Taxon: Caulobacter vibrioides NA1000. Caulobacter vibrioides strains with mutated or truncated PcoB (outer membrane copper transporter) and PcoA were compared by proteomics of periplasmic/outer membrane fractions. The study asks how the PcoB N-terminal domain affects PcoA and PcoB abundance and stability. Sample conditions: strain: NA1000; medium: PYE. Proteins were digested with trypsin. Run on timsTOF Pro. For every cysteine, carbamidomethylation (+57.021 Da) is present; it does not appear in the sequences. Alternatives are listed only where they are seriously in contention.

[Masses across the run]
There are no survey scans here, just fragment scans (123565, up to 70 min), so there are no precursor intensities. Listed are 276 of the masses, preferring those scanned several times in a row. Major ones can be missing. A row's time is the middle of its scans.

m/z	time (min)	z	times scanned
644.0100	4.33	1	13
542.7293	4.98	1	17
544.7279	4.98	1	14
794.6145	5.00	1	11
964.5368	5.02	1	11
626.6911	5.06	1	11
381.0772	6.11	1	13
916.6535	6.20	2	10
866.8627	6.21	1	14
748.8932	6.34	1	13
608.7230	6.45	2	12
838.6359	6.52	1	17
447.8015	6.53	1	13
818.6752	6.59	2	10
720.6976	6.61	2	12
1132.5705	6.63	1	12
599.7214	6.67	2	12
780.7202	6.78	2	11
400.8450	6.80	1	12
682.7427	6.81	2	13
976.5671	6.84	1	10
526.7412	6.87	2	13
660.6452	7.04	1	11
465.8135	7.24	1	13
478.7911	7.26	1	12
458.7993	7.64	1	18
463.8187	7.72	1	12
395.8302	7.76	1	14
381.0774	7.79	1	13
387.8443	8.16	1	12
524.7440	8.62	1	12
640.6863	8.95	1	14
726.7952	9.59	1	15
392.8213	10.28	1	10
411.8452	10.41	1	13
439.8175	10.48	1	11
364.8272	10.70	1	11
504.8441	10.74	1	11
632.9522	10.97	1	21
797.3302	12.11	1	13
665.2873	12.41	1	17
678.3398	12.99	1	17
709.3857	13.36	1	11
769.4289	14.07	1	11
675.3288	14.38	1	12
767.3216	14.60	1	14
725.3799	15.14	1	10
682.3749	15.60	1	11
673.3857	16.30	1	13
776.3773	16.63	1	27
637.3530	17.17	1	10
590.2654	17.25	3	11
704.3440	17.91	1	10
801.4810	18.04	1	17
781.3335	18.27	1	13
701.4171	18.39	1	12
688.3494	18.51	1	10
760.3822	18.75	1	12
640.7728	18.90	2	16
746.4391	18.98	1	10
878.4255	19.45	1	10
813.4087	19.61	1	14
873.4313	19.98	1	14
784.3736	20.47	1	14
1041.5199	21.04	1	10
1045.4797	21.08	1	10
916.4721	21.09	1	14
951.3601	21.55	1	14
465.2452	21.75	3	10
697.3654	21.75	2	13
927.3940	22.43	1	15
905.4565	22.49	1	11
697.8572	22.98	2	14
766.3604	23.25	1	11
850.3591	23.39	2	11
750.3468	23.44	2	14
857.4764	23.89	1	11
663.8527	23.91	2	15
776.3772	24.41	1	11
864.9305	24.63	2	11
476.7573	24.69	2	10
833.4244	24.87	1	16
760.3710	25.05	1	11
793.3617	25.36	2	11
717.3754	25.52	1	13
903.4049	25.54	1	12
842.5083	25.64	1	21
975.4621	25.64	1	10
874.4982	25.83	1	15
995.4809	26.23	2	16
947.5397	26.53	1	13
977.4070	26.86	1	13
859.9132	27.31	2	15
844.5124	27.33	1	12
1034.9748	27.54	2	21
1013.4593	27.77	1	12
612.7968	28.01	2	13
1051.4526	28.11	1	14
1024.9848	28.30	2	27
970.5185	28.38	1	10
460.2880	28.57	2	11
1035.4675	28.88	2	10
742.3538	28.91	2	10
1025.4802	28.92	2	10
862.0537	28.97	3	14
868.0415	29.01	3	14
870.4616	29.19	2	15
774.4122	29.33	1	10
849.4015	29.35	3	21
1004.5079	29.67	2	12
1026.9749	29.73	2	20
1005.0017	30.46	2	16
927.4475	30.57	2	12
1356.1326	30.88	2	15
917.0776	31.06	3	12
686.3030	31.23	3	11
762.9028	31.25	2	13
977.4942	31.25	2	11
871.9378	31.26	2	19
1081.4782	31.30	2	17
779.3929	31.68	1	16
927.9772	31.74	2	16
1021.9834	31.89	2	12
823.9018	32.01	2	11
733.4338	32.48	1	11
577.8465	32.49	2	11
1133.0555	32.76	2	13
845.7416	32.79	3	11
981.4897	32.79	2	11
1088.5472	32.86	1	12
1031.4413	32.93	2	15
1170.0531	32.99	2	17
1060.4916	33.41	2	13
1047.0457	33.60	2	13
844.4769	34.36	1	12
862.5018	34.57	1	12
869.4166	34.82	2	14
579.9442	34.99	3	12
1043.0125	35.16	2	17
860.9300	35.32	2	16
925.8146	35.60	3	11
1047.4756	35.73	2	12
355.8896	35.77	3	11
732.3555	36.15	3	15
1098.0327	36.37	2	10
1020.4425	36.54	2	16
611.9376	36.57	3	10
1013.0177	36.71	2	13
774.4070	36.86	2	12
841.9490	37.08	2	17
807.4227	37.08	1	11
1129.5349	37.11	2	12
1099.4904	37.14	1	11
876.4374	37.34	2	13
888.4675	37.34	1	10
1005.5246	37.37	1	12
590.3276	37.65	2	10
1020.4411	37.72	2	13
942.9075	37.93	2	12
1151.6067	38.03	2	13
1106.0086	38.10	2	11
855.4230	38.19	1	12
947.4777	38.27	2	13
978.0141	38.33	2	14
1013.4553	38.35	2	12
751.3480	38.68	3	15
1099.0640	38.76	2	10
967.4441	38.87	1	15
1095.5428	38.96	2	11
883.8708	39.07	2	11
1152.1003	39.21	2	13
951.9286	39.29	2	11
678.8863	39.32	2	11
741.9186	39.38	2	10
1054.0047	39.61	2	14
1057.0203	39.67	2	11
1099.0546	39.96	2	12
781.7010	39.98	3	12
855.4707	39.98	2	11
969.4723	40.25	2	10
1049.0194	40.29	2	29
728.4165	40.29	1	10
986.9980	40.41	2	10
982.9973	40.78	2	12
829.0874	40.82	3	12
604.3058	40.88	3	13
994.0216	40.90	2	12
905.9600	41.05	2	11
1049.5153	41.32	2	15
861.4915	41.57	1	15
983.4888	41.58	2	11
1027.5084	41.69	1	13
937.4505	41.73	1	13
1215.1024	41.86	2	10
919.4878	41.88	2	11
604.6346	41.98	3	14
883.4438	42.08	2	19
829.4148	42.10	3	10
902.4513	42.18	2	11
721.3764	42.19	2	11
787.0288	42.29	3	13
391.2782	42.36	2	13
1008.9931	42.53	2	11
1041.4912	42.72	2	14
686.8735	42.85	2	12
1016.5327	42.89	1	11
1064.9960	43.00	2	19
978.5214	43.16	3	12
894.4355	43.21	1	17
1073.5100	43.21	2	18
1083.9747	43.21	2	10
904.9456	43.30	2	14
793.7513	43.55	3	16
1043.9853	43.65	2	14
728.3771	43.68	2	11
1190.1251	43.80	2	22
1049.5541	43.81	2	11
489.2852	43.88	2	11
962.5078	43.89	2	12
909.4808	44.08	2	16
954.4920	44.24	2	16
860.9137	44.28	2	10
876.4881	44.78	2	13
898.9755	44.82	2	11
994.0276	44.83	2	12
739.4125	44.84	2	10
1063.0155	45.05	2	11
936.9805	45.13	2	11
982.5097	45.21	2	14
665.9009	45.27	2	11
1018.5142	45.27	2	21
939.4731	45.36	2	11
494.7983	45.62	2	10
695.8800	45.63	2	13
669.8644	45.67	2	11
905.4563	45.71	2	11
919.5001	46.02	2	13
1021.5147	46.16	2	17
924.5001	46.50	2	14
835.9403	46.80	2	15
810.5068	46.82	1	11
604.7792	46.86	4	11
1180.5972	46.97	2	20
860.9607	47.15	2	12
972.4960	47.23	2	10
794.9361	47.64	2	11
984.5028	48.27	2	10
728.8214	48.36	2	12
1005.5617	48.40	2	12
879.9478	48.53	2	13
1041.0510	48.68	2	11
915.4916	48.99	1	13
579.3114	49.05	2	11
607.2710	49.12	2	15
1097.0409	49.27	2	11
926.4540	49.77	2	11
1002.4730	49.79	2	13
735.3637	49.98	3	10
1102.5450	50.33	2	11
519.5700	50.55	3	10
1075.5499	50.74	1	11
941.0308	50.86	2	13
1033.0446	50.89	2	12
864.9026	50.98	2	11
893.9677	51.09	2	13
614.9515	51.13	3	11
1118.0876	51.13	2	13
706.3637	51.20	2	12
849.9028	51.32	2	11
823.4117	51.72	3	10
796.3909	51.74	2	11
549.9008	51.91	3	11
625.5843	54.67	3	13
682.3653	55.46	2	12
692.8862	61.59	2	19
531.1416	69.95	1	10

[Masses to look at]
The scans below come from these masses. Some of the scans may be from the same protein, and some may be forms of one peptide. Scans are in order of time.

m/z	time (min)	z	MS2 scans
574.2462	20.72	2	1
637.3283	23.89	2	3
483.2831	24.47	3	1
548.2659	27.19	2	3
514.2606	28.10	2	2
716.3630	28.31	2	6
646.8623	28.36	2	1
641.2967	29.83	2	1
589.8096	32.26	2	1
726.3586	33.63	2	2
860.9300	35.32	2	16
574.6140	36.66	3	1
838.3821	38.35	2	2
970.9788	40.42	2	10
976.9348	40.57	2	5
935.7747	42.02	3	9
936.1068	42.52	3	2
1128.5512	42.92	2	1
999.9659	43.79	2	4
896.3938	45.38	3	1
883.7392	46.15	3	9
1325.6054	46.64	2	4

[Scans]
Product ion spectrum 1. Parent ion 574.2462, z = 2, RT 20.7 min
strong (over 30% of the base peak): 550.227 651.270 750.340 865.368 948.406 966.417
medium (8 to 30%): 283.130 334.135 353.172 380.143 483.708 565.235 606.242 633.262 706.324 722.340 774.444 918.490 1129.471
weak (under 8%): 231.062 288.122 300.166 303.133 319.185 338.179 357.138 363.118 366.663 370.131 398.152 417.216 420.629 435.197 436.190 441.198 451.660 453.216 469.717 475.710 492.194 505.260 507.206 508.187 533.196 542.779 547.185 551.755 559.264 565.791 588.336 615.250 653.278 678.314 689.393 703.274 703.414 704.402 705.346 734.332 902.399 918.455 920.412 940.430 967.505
Fragment ions: 283.130 (y2 +TY); 398.152 (y3 +D); 435.197 (b3 +RYD); 550.227 (b4 +D); 651.270 (b5 +T); 750.340 (b6 +V); 865.368 (b7 +D); 966.417 (b8 +T); 483.708 (b8(2+)); 380.143 (y3-18); 533.196 (b4-17); 633.262 (b5-18); 366.663 (b6-18(2+)); 948.406 (b8-18); 565.235 (precursor-18(2+)); 231.062 (DD internal)
Peptide: RYDDTVDTY, near certain
From: TonB-dependent receptor (CCNA_02910, A0A0H3CBS1)

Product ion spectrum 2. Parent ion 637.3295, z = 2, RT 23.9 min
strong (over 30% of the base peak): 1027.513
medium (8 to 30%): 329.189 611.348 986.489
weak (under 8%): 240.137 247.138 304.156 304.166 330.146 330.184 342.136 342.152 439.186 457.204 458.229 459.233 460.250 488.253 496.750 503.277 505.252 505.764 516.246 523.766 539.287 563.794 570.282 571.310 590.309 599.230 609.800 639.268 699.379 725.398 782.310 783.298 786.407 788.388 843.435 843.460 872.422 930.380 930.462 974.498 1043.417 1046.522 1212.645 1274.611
Fragment ions: 329.189 (y3 +PGR); 458.229 (y4 +E); 571.310 (y5 +I); 699.379 (y7 +GA); 786.407 (y8 +S); 843.435 (y9 +G); 930.462 (y10 +S); 1027.513 (y11 +P); 563.794 (y12(2+) +V); 488.253 (b5); 505.252 (y11-18(2+)); 460.250 (a5); 457.204 (PSGSGA internal)
Peptide: FVPSGSGAIEPGR, near certain
From: TonB-dependent receptor (CCNA_02910, A0A0H3CBS1)

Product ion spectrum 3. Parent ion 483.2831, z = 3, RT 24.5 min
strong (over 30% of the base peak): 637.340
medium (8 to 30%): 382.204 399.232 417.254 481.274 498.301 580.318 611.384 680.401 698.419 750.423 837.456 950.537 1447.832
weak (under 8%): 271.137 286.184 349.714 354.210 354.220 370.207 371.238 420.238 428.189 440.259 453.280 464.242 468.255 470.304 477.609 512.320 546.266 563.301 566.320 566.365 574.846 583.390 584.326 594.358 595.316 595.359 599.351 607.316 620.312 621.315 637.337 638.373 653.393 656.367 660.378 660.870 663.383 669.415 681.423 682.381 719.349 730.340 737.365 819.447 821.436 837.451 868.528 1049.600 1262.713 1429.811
Fragment ions: 417.254 (y3 +NKR); 580.318 (y4 +Y); 637.340 (y5 +G); 750.423 (y6 +L); 837.456 (y7 +S); 950.537 (y8 +L); 1049.600 (y9 +V); 574.846 (y10(2+) +V); 1262.713 (y11 +N); 660.378 (y12(2+) +G); 399.232 (b4); 498.301 (b5 +V); 611.384 (b6 +L); 698.419 (b7 +S); 349.714 (b7(2+)); 868.528 (b9 +LG); 286.184 (y2-17); 563.301 (y4-17); 620.312 (y5-17); 819.447 (y7-18); 566.320 (y10-17(2+)); 382.204 (b4-17); 481.274 (b5-17); 594.358 (b6-17); 680.401 (b7-18); 371.238 (a4); 470.304 (a5); 583.390 (a6); 477.609 (precursor-17(3+)); 1447.832 (precursor); 271.137 (GNV internal); 370.207 (GNVV internal)
Peptide: KGNVVLSLGYNKR, near certain
From: TonB-dependent receptor (CCNA_02910, A0A0H3CBS1)

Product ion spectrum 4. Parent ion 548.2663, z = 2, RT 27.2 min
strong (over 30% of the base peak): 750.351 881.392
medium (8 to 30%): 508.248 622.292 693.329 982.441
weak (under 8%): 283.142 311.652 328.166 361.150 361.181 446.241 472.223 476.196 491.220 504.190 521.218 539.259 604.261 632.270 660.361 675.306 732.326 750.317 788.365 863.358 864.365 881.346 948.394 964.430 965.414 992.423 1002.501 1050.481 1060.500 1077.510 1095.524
Fragment ions: 361.181 (y3 +ADR); 508.248 (y4 +F); 622.292 (y5 +N); 311.652 (y5(2+)); 693.329 (y6 +A); 750.351 (y7 +G); 881.392 (y8 +M); 982.441 (y9 +T); 491.220 (y4-17); 864.365 (y8-17); 964.430 (y9-18); 965.414 (y9-17); 328.166 (b3-18); 788.365 (b8-18); 539.259 (precursor-18(2+)); 1095.524 (precursor); 361.150 (TMGA internal)
Peptide: LTMGANFADR, near certain
From: TonB-dependent receptor (CCNA_02910, A0A0H3CBS1)

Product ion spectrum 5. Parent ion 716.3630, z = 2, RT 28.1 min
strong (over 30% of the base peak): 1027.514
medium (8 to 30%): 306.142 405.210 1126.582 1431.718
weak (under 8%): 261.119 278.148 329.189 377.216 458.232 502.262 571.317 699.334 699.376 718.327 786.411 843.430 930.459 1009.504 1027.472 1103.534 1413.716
Relative to scan 2, this peptide measures about 158.07 Da heavier. Recurring here: that scan's y3, y4, y5, y7, y8, y9, y10 and y11.
Fragment ions: 329.189 (y3 +PGR); 458.232 (y4 +E); 571.317 (y5 +I); 699.376 (y7 +GA); 786.411 (y8 +S); 843.430 (y9 +G); 930.459 (y10 +S); 1027.514 (y11 +P); 1126.582 (y12 +V); 306.142 (b3 +TGF); 405.210 (b4 +V); 502.262 (b5 +P); 1103.534 (b12); 1009.504 (y11-18); 278.148 (a3); 377.216 (a4); 1431.718 (precursor)
Peptide: TGFVPSGSGAIEPGR, near certain
From: TonB-dependent receptor (CCNA_02910, A0A0H3CBS1)

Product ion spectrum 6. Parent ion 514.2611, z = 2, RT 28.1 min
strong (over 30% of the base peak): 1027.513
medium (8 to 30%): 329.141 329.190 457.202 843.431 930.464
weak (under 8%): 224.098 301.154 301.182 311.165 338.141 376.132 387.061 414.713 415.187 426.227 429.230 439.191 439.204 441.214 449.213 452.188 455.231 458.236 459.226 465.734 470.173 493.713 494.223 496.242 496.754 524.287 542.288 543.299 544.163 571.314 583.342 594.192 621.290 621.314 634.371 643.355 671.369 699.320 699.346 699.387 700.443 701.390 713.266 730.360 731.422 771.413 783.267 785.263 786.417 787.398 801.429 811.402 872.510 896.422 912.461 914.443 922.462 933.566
Relative to scan 2, the neutral mass is about 246.14 Da lighter. Recurring here: that scan's y3, y4, y5, y7, y8, y9 and y10.
Fragment ions: 329.190 (y3 +PGR); 458.236 (y4 +E); 571.314 (y5 +I); 699.387 (y7 +GA); 786.417 (y8 +S); 843.431 (y9 +G); 930.464 (y10 +S); 465.734 (y10(2+)); 329.141 (b4); 457.202 (b6 +GA); 699.320 (b8 +IE); 441.214 (y4-17); 912.461 (y10-18); 439.191 (b6-18); 1027.513 (precursor)
Peptide: PSGSGAIEPGR, near certain
From: TonB-dependent receptor (CCNA_02910, A0A0H3CBS1)

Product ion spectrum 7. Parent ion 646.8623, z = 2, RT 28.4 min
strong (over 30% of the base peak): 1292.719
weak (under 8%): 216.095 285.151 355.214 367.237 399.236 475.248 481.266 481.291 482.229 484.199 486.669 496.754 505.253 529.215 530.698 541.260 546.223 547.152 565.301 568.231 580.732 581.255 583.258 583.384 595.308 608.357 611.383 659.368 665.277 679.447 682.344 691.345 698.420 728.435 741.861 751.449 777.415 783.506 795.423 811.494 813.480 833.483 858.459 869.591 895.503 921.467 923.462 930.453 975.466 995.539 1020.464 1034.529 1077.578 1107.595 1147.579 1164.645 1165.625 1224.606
Relative to scan 3, the neutral mass is about 155.12 Da lighter. Recurring here: that scan's b4, b6 and b7. Shifted by that mass: scan 3's y5 to 482.229 (y4 here), y6 to 595.308 (y5 here), y7 to 682.344 (y6 here), y8 to 795.423 (y7 here), y11 to 1107.595 (y10 here).
Fragment ions: 482.229 (y4); 595.308 (y5 +L); 682.344 (y6 +S); 795.423 (y7 +L); 1107.595 (y10 +NVV); 1164.645 (y11 +G); 399.236 (b4); 611.383 (b6 +VL); 698.420 (b7 +S); 811.494 (b8 +L); 777.415 (y7-18); 1147.579 (y11-17); 565.301 (b11-17(2+)); 783.506 (a8); 1292.719 (precursor)
Peptide: KGNVVLSLGYN(+0.98)K, likely
From: TonB-dependent receptor (CCNA_02910, A0A0H3CBS1), if the peptide is right

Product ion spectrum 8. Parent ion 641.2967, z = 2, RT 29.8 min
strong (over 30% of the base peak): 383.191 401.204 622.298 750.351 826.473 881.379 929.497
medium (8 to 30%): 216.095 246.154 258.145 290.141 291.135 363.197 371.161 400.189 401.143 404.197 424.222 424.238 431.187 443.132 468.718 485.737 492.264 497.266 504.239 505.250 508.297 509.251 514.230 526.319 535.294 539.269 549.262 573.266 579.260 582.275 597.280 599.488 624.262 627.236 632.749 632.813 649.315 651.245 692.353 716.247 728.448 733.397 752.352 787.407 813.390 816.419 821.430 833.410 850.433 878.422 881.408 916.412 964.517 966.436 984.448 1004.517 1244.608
Against scan 4, the neutral mass is about 186.06 Da heavier. The peaks in common include scan 4's y5, y7 and y8.
Fragment ions: 290.141 (y2 +DR); 622.298 (y5 +NFA); 750.351 (y7 +GA); 881.408 (y8 +M); 401.204 (b4); 539.269 (y10-18(2+)); 383.191 (b4-18); 514.230 (b5-18); 404.197 (ANFA internal)
Peptide: ADLTMGANFADR, toss-up
From: TonB-dependent receptor (CCNA_02910, A0A0H3CBS1), if the peptide is right

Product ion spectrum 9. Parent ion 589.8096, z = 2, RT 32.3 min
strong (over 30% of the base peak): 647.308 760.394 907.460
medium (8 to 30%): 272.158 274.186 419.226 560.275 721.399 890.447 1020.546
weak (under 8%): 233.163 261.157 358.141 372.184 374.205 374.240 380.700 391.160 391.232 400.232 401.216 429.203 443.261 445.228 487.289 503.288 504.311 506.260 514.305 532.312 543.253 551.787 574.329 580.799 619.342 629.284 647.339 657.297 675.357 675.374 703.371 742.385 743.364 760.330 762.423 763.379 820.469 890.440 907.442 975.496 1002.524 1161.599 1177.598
Fragment ions: 274.186 (y2 +VR); 560.275 (y5 +NGD); 647.308 (y6 +S); 760.394 (y7 +L); 380.700 (y7(2+)); 907.460 (y8 +F); 1020.546 (y9 +L); 272.158 (b3 +SAL); 419.226 (b4 +F); 532.312 (b5 +L); 619.342 (b6 +S); 372.184 (y3-17); 543.253 (y5-17); 742.385 (y7-18); 743.364 (y7-17); 890.440 (y8-17); 445.228 (y8-18(2+)); 401.216 (b4-18); 514.305 (b5-18); 391.232 (a4); 580.799 (precursor-18(2+)); 233.163 (LF-28 internal); 261.157 (LF internal); 374.240 (LFL internal)
Peptide: SALFLSNGDVR, near certain
From: TonB-dependent receptor (CCNA_02910, A0A0H3CBS1)

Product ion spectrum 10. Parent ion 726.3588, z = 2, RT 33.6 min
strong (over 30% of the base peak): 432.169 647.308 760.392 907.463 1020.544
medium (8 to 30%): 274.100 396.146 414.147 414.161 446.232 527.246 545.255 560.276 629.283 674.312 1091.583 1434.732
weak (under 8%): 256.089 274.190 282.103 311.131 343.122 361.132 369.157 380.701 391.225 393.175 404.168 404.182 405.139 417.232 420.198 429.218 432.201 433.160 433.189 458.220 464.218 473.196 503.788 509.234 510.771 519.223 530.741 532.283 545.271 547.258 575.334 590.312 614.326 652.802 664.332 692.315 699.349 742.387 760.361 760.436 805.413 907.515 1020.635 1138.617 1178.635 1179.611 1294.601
Relative to scan 9, this peptide measures about 273.10 Da heavier. Recurring here: scan 9's y2, y5, y6, y7, y7(2+), y8 and y9. Moved by the same mass: that scan's b3 to 545.255 (b6 here), b4 to 692.315 (b7 here), b5 to 805.413 (b8 here).
Fragment ions: 274.190 (y2 +VR); 446.232 (y4 +GD); 560.276 (y5 +N); 647.308 (y6 +S); 760.392 (y7 +L); 380.701 (y7(2+)); 907.463 (y8 +F); 1020.544 (y9 +L); 510.771 (y9(2+)); 1091.583 (y10 +A); 1178.635 (y11 +S); 274.100 (b3 +SAD); 361.132 (b4 +S); 432.169 (b5 +A); 545.255 (b6 +L); 692.315 (b7 +F); 805.413 (b8 +L); 742.387 (y7-18); 256.089 (b3-18); 343.122 (b4-18); 414.161 (b5-18); 527.246 (b6-18); 674.312 (b7-18); 664.332 (a7)
Peptide: SADSALFLSNGDVR, near certain
From: TonB-dependent receptor (CCNA_02910, A0A0H3CBS1)

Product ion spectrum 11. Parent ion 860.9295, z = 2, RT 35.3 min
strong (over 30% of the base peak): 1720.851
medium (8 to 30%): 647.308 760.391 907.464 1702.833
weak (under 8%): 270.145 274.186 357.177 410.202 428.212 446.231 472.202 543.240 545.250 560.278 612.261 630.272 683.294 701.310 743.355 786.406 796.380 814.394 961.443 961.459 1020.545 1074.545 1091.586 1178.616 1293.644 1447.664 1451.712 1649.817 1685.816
Against scan 10, the neutral mass is about 269.14 Da heavier. Recurring here: scan 10's y4, y5, y6, y7, y8, y9, y10 and y11. Shifted by that mass: that scan's b3 to 543.240 (b6 here), b4 to 630.272 (b7 here), b5 to 701.310 (b8 here), b6 to 814.394 (b9 here), b7 to 961.459 (b10 here).
Fragment ions: 274.186 (y2 +VR); 446.231 (y4 +GD); 560.278 (y5 +N); 647.308 (y6 +S); 760.391 (y7 +L); 907.464 (y8 +F); 1020.545 (y9 +L); 1091.586 (y10 +A); 1178.616 (y11 +S); 1293.644 (y12 +D); 1451.712 (y14 +SA); 1649.817 (y16 +PT); 270.145 (b3 +APT); 357.177 (b4 +S); 428.212 (b5 +A); 543.240 (b6 +D); 630.272 (b7 +S); 701.310 (b8 +A); 814.394 (b9 +L); 961.459 (b10 +F); 1074.545 (b11 +L); 1447.664 (b15); 410.202 (b5-18); 612.261 (b7-18); 683.294 (b8-18); 796.380 (b9-18); 1720.851 (precursor); 472.202 (PTSAD internal)
Peptide: APTSADSALFLSNGDVR, near certain
From: TonB-dependent receptor (CCNA_02910, A0A0H3CBS1)

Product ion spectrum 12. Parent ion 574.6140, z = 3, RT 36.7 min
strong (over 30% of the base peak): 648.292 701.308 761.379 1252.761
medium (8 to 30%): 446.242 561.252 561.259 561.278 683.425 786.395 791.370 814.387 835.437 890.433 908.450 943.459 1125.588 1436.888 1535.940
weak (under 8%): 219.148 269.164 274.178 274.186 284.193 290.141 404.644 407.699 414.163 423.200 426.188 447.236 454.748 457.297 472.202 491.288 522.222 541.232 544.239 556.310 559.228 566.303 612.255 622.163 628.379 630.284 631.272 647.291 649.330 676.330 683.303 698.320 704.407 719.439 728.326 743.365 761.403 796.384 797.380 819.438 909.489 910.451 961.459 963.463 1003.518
Fragment ions: 274.186 (y2 +VR); 446.242 (y4 +GD); 561.259 (y5 +N(+0.98)); 648.292 (y6 +S); 761.379 (y7 +L); 908.450 (y8 +F); 630.284 (b7); 701.308 (b8 +A); 814.387 (b9 +L); 961.459 (b10 +F); 544.239 (y5-17); 631.272 (y6-17); 743.365 (y7-18); 890.433 (y8-18); 1003.518 (y9-18); 612.255 (b7-18); 683.303 (b8-18); 796.384 (b9-18); 943.459 (b10-18); 786.395 (a9); 472.202 (PTSAD internal)
Peptide: APTSADSALFLSN(+0.98)GDVR, toss-up
From: TonB-dependent receptor (CCNA_02910, A0A0H3CBS1), if the peptide is right

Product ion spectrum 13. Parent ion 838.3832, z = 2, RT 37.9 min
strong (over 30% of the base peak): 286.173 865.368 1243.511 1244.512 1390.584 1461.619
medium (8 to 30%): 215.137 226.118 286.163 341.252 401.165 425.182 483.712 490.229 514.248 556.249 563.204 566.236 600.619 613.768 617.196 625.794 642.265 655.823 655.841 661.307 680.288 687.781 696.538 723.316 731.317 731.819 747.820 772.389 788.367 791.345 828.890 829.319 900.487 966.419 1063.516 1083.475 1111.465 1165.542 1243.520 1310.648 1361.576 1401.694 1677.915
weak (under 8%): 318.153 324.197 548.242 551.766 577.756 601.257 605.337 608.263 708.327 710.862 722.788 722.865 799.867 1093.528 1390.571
Relative to scan 1, this peptide measures about 528.27 Da heavier. The peaks in common include that scan's b7, b8 and b8(2+).
Fragment ions: 215.137 (y2 +PV); 286.173 (y3 +A); 865.368 (b7); 966.419 (b8 +T); 483.712 (b8(2+)); 1243.520 (b10 +YN); 1390.584 (b11 +F); 1461.619 (b12 +A); 731.317 (b12(2+)); 1111.465 (b9-18); 425.182 (YNF internal); 731.819 (b12(2+) isotope)
Peptide: RYDDTVDTYNFAPV, likely
From: TonB-dependent receptor (CCNA_02910, A0A0H3CBS1), if the peptide is right

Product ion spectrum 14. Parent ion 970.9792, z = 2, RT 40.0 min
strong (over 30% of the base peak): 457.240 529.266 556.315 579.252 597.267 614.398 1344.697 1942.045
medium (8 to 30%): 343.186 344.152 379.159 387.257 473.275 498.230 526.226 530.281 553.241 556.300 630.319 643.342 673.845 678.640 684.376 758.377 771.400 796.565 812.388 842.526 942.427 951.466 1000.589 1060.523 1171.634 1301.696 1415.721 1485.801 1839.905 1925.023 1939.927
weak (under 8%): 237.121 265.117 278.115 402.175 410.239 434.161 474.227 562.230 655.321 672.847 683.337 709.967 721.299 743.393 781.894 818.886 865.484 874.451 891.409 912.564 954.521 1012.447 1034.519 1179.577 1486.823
Fragment ions: 529.266 (y4); 630.319 (y5 +T); 758.377 (y6 +Q); 1034.519 (y8 +YI); 1344.697 (y11 +PVN); 672.847 (y11(2+)); 1415.721 (y12 +A); 781.894 (y13(2+) +F); 1839.905 (y15 +YN); 265.117 (b2 +TY); 379.159 (b3 +N); 526.226 (b4 +F); 597.267 (b5 +A); 579.252 (b5-18); 237.121 (a2); 498.230 (a4)
Peptide: TYNFAPVNYIQTPQER, near certain
From: TonB-dependent receptor (CCNA_02910, A0A0H3CBS1)

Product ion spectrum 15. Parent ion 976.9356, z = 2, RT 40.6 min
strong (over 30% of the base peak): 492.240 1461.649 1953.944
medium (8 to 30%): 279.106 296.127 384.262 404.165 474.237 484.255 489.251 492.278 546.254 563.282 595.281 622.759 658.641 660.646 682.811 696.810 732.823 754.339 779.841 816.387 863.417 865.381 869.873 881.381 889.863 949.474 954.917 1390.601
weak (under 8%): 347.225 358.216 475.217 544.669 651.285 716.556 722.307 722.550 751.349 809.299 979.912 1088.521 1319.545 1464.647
Compared with scan 1, the neutral mass is about 805.38 Da heavier. Recurring here: that scan's b5 and b7. Shifted by that mass: that scan's y2 to 1088.521 (y9 here).
Fragment ions: 296.127 (y2 +NY); 492.240 (y4 +PV); 563.282 (y5 +A); 1088.521 (y9); 651.285 (b5); 865.381 (b7 +VD); 1390.601 (b11); 1461.649 (b12 +A); 779.841 (b13(2+) +P); 279.106 (y2-17); 474.237 (y4-18); 475.217 (y4-17); 546.254 (y5-17); 722.307 (b12-18(2+))
Peptide: RYDDTVDTYNFAPVNY, likely
From: TonB-dependent receptor (CCNA_02910, A0A0H3CBS1), if the peptide is right

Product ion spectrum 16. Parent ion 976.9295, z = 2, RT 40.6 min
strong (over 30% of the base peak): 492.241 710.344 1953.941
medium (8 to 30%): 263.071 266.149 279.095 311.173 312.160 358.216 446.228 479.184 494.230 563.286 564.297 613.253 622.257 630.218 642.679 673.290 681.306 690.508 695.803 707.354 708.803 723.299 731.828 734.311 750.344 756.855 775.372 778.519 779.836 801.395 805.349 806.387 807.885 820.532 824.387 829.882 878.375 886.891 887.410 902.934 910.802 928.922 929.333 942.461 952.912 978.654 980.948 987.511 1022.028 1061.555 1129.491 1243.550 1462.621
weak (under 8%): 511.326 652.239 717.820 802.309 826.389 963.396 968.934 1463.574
Fragment ions: 492.241 (y4); 563.286 (y5 +A); 710.344 (y6 +F); 824.387 (y7 +N); 750.344 (b6); 1129.491 (b9 +DTY); 622.257 (b10(2+) +N); 695.803 (b11(2+) +F); 779.836 (b13(2+) +AP); 279.095 (y2-17); 613.253 (b10-18(2+))
Peptide: RYDDTVDTYNFAPVNY, toss-up
From: TonB-dependent receptor (CCNA_02910, A0A0H3CBS1), if the peptide is right

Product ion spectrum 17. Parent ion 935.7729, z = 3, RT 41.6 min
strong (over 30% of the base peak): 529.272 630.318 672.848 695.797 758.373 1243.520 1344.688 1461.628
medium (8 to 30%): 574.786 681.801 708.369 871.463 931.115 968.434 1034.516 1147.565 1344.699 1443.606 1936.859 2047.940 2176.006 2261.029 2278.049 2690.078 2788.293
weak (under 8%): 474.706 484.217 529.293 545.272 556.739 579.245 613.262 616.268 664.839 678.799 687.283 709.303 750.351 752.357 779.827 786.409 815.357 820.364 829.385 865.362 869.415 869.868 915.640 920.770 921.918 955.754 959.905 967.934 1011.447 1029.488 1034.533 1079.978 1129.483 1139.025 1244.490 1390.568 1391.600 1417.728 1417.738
Compared with scan 14, the neutral mass is about 864.35 Da heavier. The peaks in common include that scan's y4, y5, y6, y8, y11 and y11(2+). Moved by the same mass: scan 14's b2 to 1129.483 (b9 here), b3 to 1243.520 (b10 here), b4 to 1390.568 (b11 here), b5 to 1461.628 (b12 here).
Fragment ions: 529.272 (y4); 630.318 (y5 +T); 758.373 (y6 +Q); 871.463 (y7 +I); 1034.533 (y8 +Y); 574.786 (y9(2+) +N); 1344.688 (y11 +PV); 672.848 (y11(2+)); 708.369 (y12(2+) +A); 750.351 (b6); 865.362 (b7 +D); 1129.483 (b9 +TY); 1243.520 (b10 +N); 1390.568 (b11 +F); 695.797 (b11(2+)); 1461.628 (b12 +A); 829.385 (b14(2+) +PV); 967.934 (b16(2+) +NY); 2047.940 (b17 +I); 2176.006 (b18 +Q); 1139.025 (b19(2+) +T); 474.706 (b8-18(2+)); 556.739 (b9-17(2+)); 613.262 (b10-18(2+)); 687.283 (b11-17(2+)); 1443.606 (b12-18); 820.364 (b14-18(2+)); 1079.978 (b18-17(2+)); 968.434 (b16(2+) isotope)
Peptide: RYDDTVDTYNFAPVNYIQTPQER, near certain
From: TonB-dependent receptor (CCNA_02910, A0A0H3CBS1)

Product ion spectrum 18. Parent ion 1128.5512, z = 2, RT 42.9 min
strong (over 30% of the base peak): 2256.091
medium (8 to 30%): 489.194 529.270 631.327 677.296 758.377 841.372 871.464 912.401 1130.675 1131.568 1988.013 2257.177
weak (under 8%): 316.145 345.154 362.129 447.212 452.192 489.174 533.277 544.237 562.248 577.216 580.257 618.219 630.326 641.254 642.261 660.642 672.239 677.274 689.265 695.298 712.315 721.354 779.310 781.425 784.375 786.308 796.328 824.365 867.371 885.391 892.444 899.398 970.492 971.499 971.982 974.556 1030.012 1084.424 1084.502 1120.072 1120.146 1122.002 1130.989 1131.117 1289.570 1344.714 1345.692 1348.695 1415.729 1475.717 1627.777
Compared with scan 14, the neutral mass is about 315.14 Da heavier. Recurring here: that scan's y4, y5, y6, y11 and y12. Shifted by that mass: that scan's b2 to 580.257 (b5 here), b4 to 841.372 (b7 here), b5 to 912.401 (b8 here).
Fragment ions: 529.270 (y4); 630.326 (y5 +T); 758.377 (y6 +Q); 871.464 (y7 +I); 1344.714 (y11); 1415.729 (y12 +A); 316.145 (b3 +TVD); 580.257 (b5 +TY); 841.372 (b7 +NF); 912.401 (b8 +A); 562.248 (b5-18); 677.274 (b6-17); 2256.091 (precursor)
Peptide: TVDTYNFAPVNYIQTPQER, very likely
From: TonB-dependent receptor (CCNA_02910, A0A0H3CBS1)

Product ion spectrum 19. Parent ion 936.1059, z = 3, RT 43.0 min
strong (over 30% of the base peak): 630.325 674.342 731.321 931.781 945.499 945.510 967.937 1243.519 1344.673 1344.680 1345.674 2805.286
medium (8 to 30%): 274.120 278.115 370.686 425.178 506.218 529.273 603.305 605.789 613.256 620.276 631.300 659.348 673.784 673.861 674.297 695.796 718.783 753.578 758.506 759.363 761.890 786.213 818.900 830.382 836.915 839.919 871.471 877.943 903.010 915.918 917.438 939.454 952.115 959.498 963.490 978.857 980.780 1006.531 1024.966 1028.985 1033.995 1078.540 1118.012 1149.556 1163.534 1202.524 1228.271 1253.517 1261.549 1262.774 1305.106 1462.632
Relative to scan 17, the neutral mass is about 1.00 Da heavier. Shared peaks include scan 17's b10, b11(2+), b16(2+), y4 and y5. Shifted by that mass: that scan's y6 to 759.363, y11 to 1345.674.
Fragment ions: 529.273 (y4); 630.325 (y5 +T); 759.363 (y6 +Q(+0.98)); 1149.556 (y9 +NYI); 1345.674 (y11 +PV); 1028.985 (y17(2+)); 1078.540 (y18(2+) +V); 1243.519 (b10); 695.796 (b11(2+) +F); 731.321 (b12(2+) +A); 967.937 (b16(2+)); 613.256 (b10-18(2+))
Peptide: RYDDTVDTYNFAPVNYIQ(+0.98)TPQER, likely; alternatively RYDDTVDTYNFAPVN(+0.98)YIQTPQER, long shot
The doubt is over which residue is modified.
From: TonB-dependent receptor (CCNA_02910, A0A0H3CBS1)

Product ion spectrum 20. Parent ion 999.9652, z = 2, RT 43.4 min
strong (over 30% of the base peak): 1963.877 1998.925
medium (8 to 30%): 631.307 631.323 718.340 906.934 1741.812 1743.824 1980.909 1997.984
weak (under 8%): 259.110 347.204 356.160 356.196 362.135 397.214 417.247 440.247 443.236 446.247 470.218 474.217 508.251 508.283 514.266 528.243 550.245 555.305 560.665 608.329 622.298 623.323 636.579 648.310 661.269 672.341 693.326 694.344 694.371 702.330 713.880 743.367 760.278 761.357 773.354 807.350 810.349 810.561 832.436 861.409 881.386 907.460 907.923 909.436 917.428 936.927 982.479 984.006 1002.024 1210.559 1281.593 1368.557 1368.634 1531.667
Relative to scan 4, this peptide measures about 903.40 Da heavier. Shared peaks include that scan's y4, y5, y6 and y8.
Fragment ions: 508.251 (y4); 622.298 (y5 +N); 693.326 (y6 +A); 881.386 (y8 +MG); 1210.559 (y11 +DLT); 1281.593 (y12 +A); 1368.634 (y13 +S); 1531.667 (y14 +Y); 1741.812 (y16 +PI); 906.934 (y17(2+) +A); 631.307 (b6); 718.340 (b7 +S); 1998.925 (precursor)
Peptide: GEAPIYSADLTMGANFADR, near certain
From: TonB-dependent receptor (CCNA_02910, A0A0H3CBS1)

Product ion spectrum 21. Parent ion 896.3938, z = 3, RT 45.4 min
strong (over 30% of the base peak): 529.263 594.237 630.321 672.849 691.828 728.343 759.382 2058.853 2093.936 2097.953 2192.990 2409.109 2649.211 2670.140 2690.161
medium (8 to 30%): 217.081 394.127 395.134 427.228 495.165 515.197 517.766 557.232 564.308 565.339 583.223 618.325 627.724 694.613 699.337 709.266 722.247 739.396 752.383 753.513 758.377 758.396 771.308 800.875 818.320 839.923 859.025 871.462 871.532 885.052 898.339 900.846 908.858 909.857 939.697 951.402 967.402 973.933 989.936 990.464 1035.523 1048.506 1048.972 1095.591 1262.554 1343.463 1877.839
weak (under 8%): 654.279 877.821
Fragment ions: nothing assigned
Peptide: unknown

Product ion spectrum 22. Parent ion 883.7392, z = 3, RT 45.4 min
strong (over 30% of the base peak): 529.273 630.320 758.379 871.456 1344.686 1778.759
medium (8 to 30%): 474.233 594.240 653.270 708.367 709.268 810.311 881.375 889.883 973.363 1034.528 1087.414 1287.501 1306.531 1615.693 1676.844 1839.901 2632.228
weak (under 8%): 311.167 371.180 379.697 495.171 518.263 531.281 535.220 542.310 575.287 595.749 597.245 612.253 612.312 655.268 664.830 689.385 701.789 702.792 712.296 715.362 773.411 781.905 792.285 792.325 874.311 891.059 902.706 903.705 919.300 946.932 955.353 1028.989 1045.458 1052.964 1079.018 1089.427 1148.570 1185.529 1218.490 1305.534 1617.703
Against scan 17, the neutral mass is about 156.10 Da lighter. Recurring here: scan 17's y4, y5, y6, y7, y8, y11 and y12(2+). Moved by the same mass: scan 17's b6 to 594.240 (b5 here), b7 to 709.268 (b6 here), b9 to 973.363 (b8 here), b10 to 1087.414 (b9 here), b12 to 1305.534 (b11 here).
Fragment ions: 529.273 (y4); 630.320 (y5 +T); 758.379 (y6 +Q); 379.697 (y6(2+)); 871.456 (y7 +I); 1034.528 (y8 +Y); 1148.570 (y9 +N); 1344.686 (y11 +PV); 708.367 (y12(2+) +A); 781.905 (y13(2+) +F); 1676.844 (y14 +N); 1839.901 (y15 +Y); 495.171 (b4); 594.240 (b5 +V); 709.268 (b6 +D); 810.311 (b7 +T); 973.363 (b8 +Y); 1087.414 (b9 +N); 1305.534 (b11 +FA); 1615.693 (b14 +PVN); 1778.759 (b15 +Y); 612.312 (y5-18); 371.180 (y6-17(2+)); 955.353 (b8-18); 1287.501 (b11-18); 474.233 (PVNY internal)
Peptide: YDDTVDTYNFAPVNYIQTPQER, near certain
From: TonB-dependent receptor (CCNA_02910, A0A0H3CBS1)

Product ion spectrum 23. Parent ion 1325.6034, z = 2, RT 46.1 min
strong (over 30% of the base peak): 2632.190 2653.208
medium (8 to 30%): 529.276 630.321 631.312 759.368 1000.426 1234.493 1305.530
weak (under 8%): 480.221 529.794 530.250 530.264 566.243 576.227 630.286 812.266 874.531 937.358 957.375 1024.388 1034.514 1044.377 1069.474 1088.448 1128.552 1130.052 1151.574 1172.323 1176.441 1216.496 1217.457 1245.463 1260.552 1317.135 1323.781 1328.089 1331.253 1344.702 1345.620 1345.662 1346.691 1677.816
Fragment ions: 529.276 (y4); 630.321 (y5 +T); 759.368 (y6 +Q(+0.98)); 1345.662 (y11); 1677.816 (y14 +NFA); 1234.493 (b10); 1305.530 (b11 +A); 576.227 (b5-18); 1216.496 (b10-18); 1217.457 (b10-17)
Peptide: YDDTVDTYNFAPVNYIQ(+0.98)TPQER, toss-up; alternatively YDDTVDTYNFAPVNYIQTPQER with an M+1 precursor, long shot; alternatively YDDTVDTYNFAPVNYIQTPQ(+0.98)ER, long shot; alternatively YDDTVDTYNFAPVN(+0.98)YIQTPQER, long shot
From: TonB-dependent receptor (CCNA_02910, A0A0H3CBS1)

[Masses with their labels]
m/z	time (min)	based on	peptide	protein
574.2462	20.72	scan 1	RYDDTVDTY	TonB-dependent receptor (A0A0H3CBS1)
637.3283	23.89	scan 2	FVPSGSGAIEPGR	TonB-dependent receptor (A0A0H3CBS1)
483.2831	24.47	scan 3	KGNVVLSLGYNKR	TonB-dependent receptor (A0A0H3CBS1)
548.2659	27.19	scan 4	LTMGANFADR	TonB-dependent receptor (A0A0H3CBS1)
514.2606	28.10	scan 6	PSGSGAIEPGR	TonB-dependent receptor (A0A0H3CBS1)
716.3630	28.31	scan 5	TGFVPSGSGAIEPGR	TonB-dependent receptor (A0A0H3CBS1)
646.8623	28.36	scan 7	KGNVVLSLGYN(+0.98)K (uncertain)	TonB-dependent receptor (A0A0H3CBS1), if the peptide is right
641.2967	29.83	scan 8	ADLTMGANFADR (uncertain)	TonB-dependent receptor (A0A0H3CBS1), if the peptide is right
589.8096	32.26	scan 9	SALFLSNGDVR	TonB-dependent receptor (A0A0H3CBS1)
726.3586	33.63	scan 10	SADSALFLSNGDVR	TonB-dependent receptor (A0A0H3CBS1)
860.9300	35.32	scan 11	APTSADSALFLSNGDVR	TonB-dependent receptor (A0A0H3CBS1)
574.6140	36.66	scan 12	APTSADSALFLSN(+0.98)GDVR (only a guess)	TonB-dependent receptor (A0A0H3CBS1), if the peptide is right
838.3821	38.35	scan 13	RYDDTVDTYNFAPV (uncertain)	TonB-dependent receptor (A0A0H3CBS1), if the peptide is right
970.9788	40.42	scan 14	TYNFAPVNYIQTPQER	TonB-dependent receptor (A0A0H3CBS1)
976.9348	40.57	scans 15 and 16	RYDDTVDTYNFAPVNY (uncertain)	TonB-dependent receptor (A0A0H3CBS1), if the peptide is right
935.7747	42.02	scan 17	RYDDTVDTYNFAPVNYIQTPQER	TonB-dependent receptor (A0A0H3CBS1)
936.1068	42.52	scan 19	RYDDTVDTYNFAPVNYIQ(+0.98)TPQER (site uncertain)	TonB-dependent receptor (A0A0H3CBS1)
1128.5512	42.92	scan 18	TVDTYNFAPVNYIQTPQER	TonB-dependent receptor (A0A0H3CBS1)
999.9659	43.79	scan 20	GEAPIYSADLTMGANFADR	TonB-dependent receptor (A0A0H3CBS1)
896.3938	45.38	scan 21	unknown	-
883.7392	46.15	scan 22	YDDTVDTYNFAPVNYIQTPQER	TonB-dependent receptor (A0A0H3CBS1)
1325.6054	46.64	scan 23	YDDTVDTYNFAPVNYIQ(+0.98)TPQER (modification uncertain)	TonB-dependent receptor (A0A0H3CBS1)

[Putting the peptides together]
- Scans 1, 2, 3, 4, 5, 6, 9, 10, 11, 14, 17, 18, 19, 20, 22 and 23: 14 peptides of TonB-dependent receptor (CCNA_02910, A0A0H3CBS1). These scans cover residues 187-218, 241-255 and 273-312 of its 979 residues. Scans 7, 8, 12, 13, 15 and 16 may belong here too.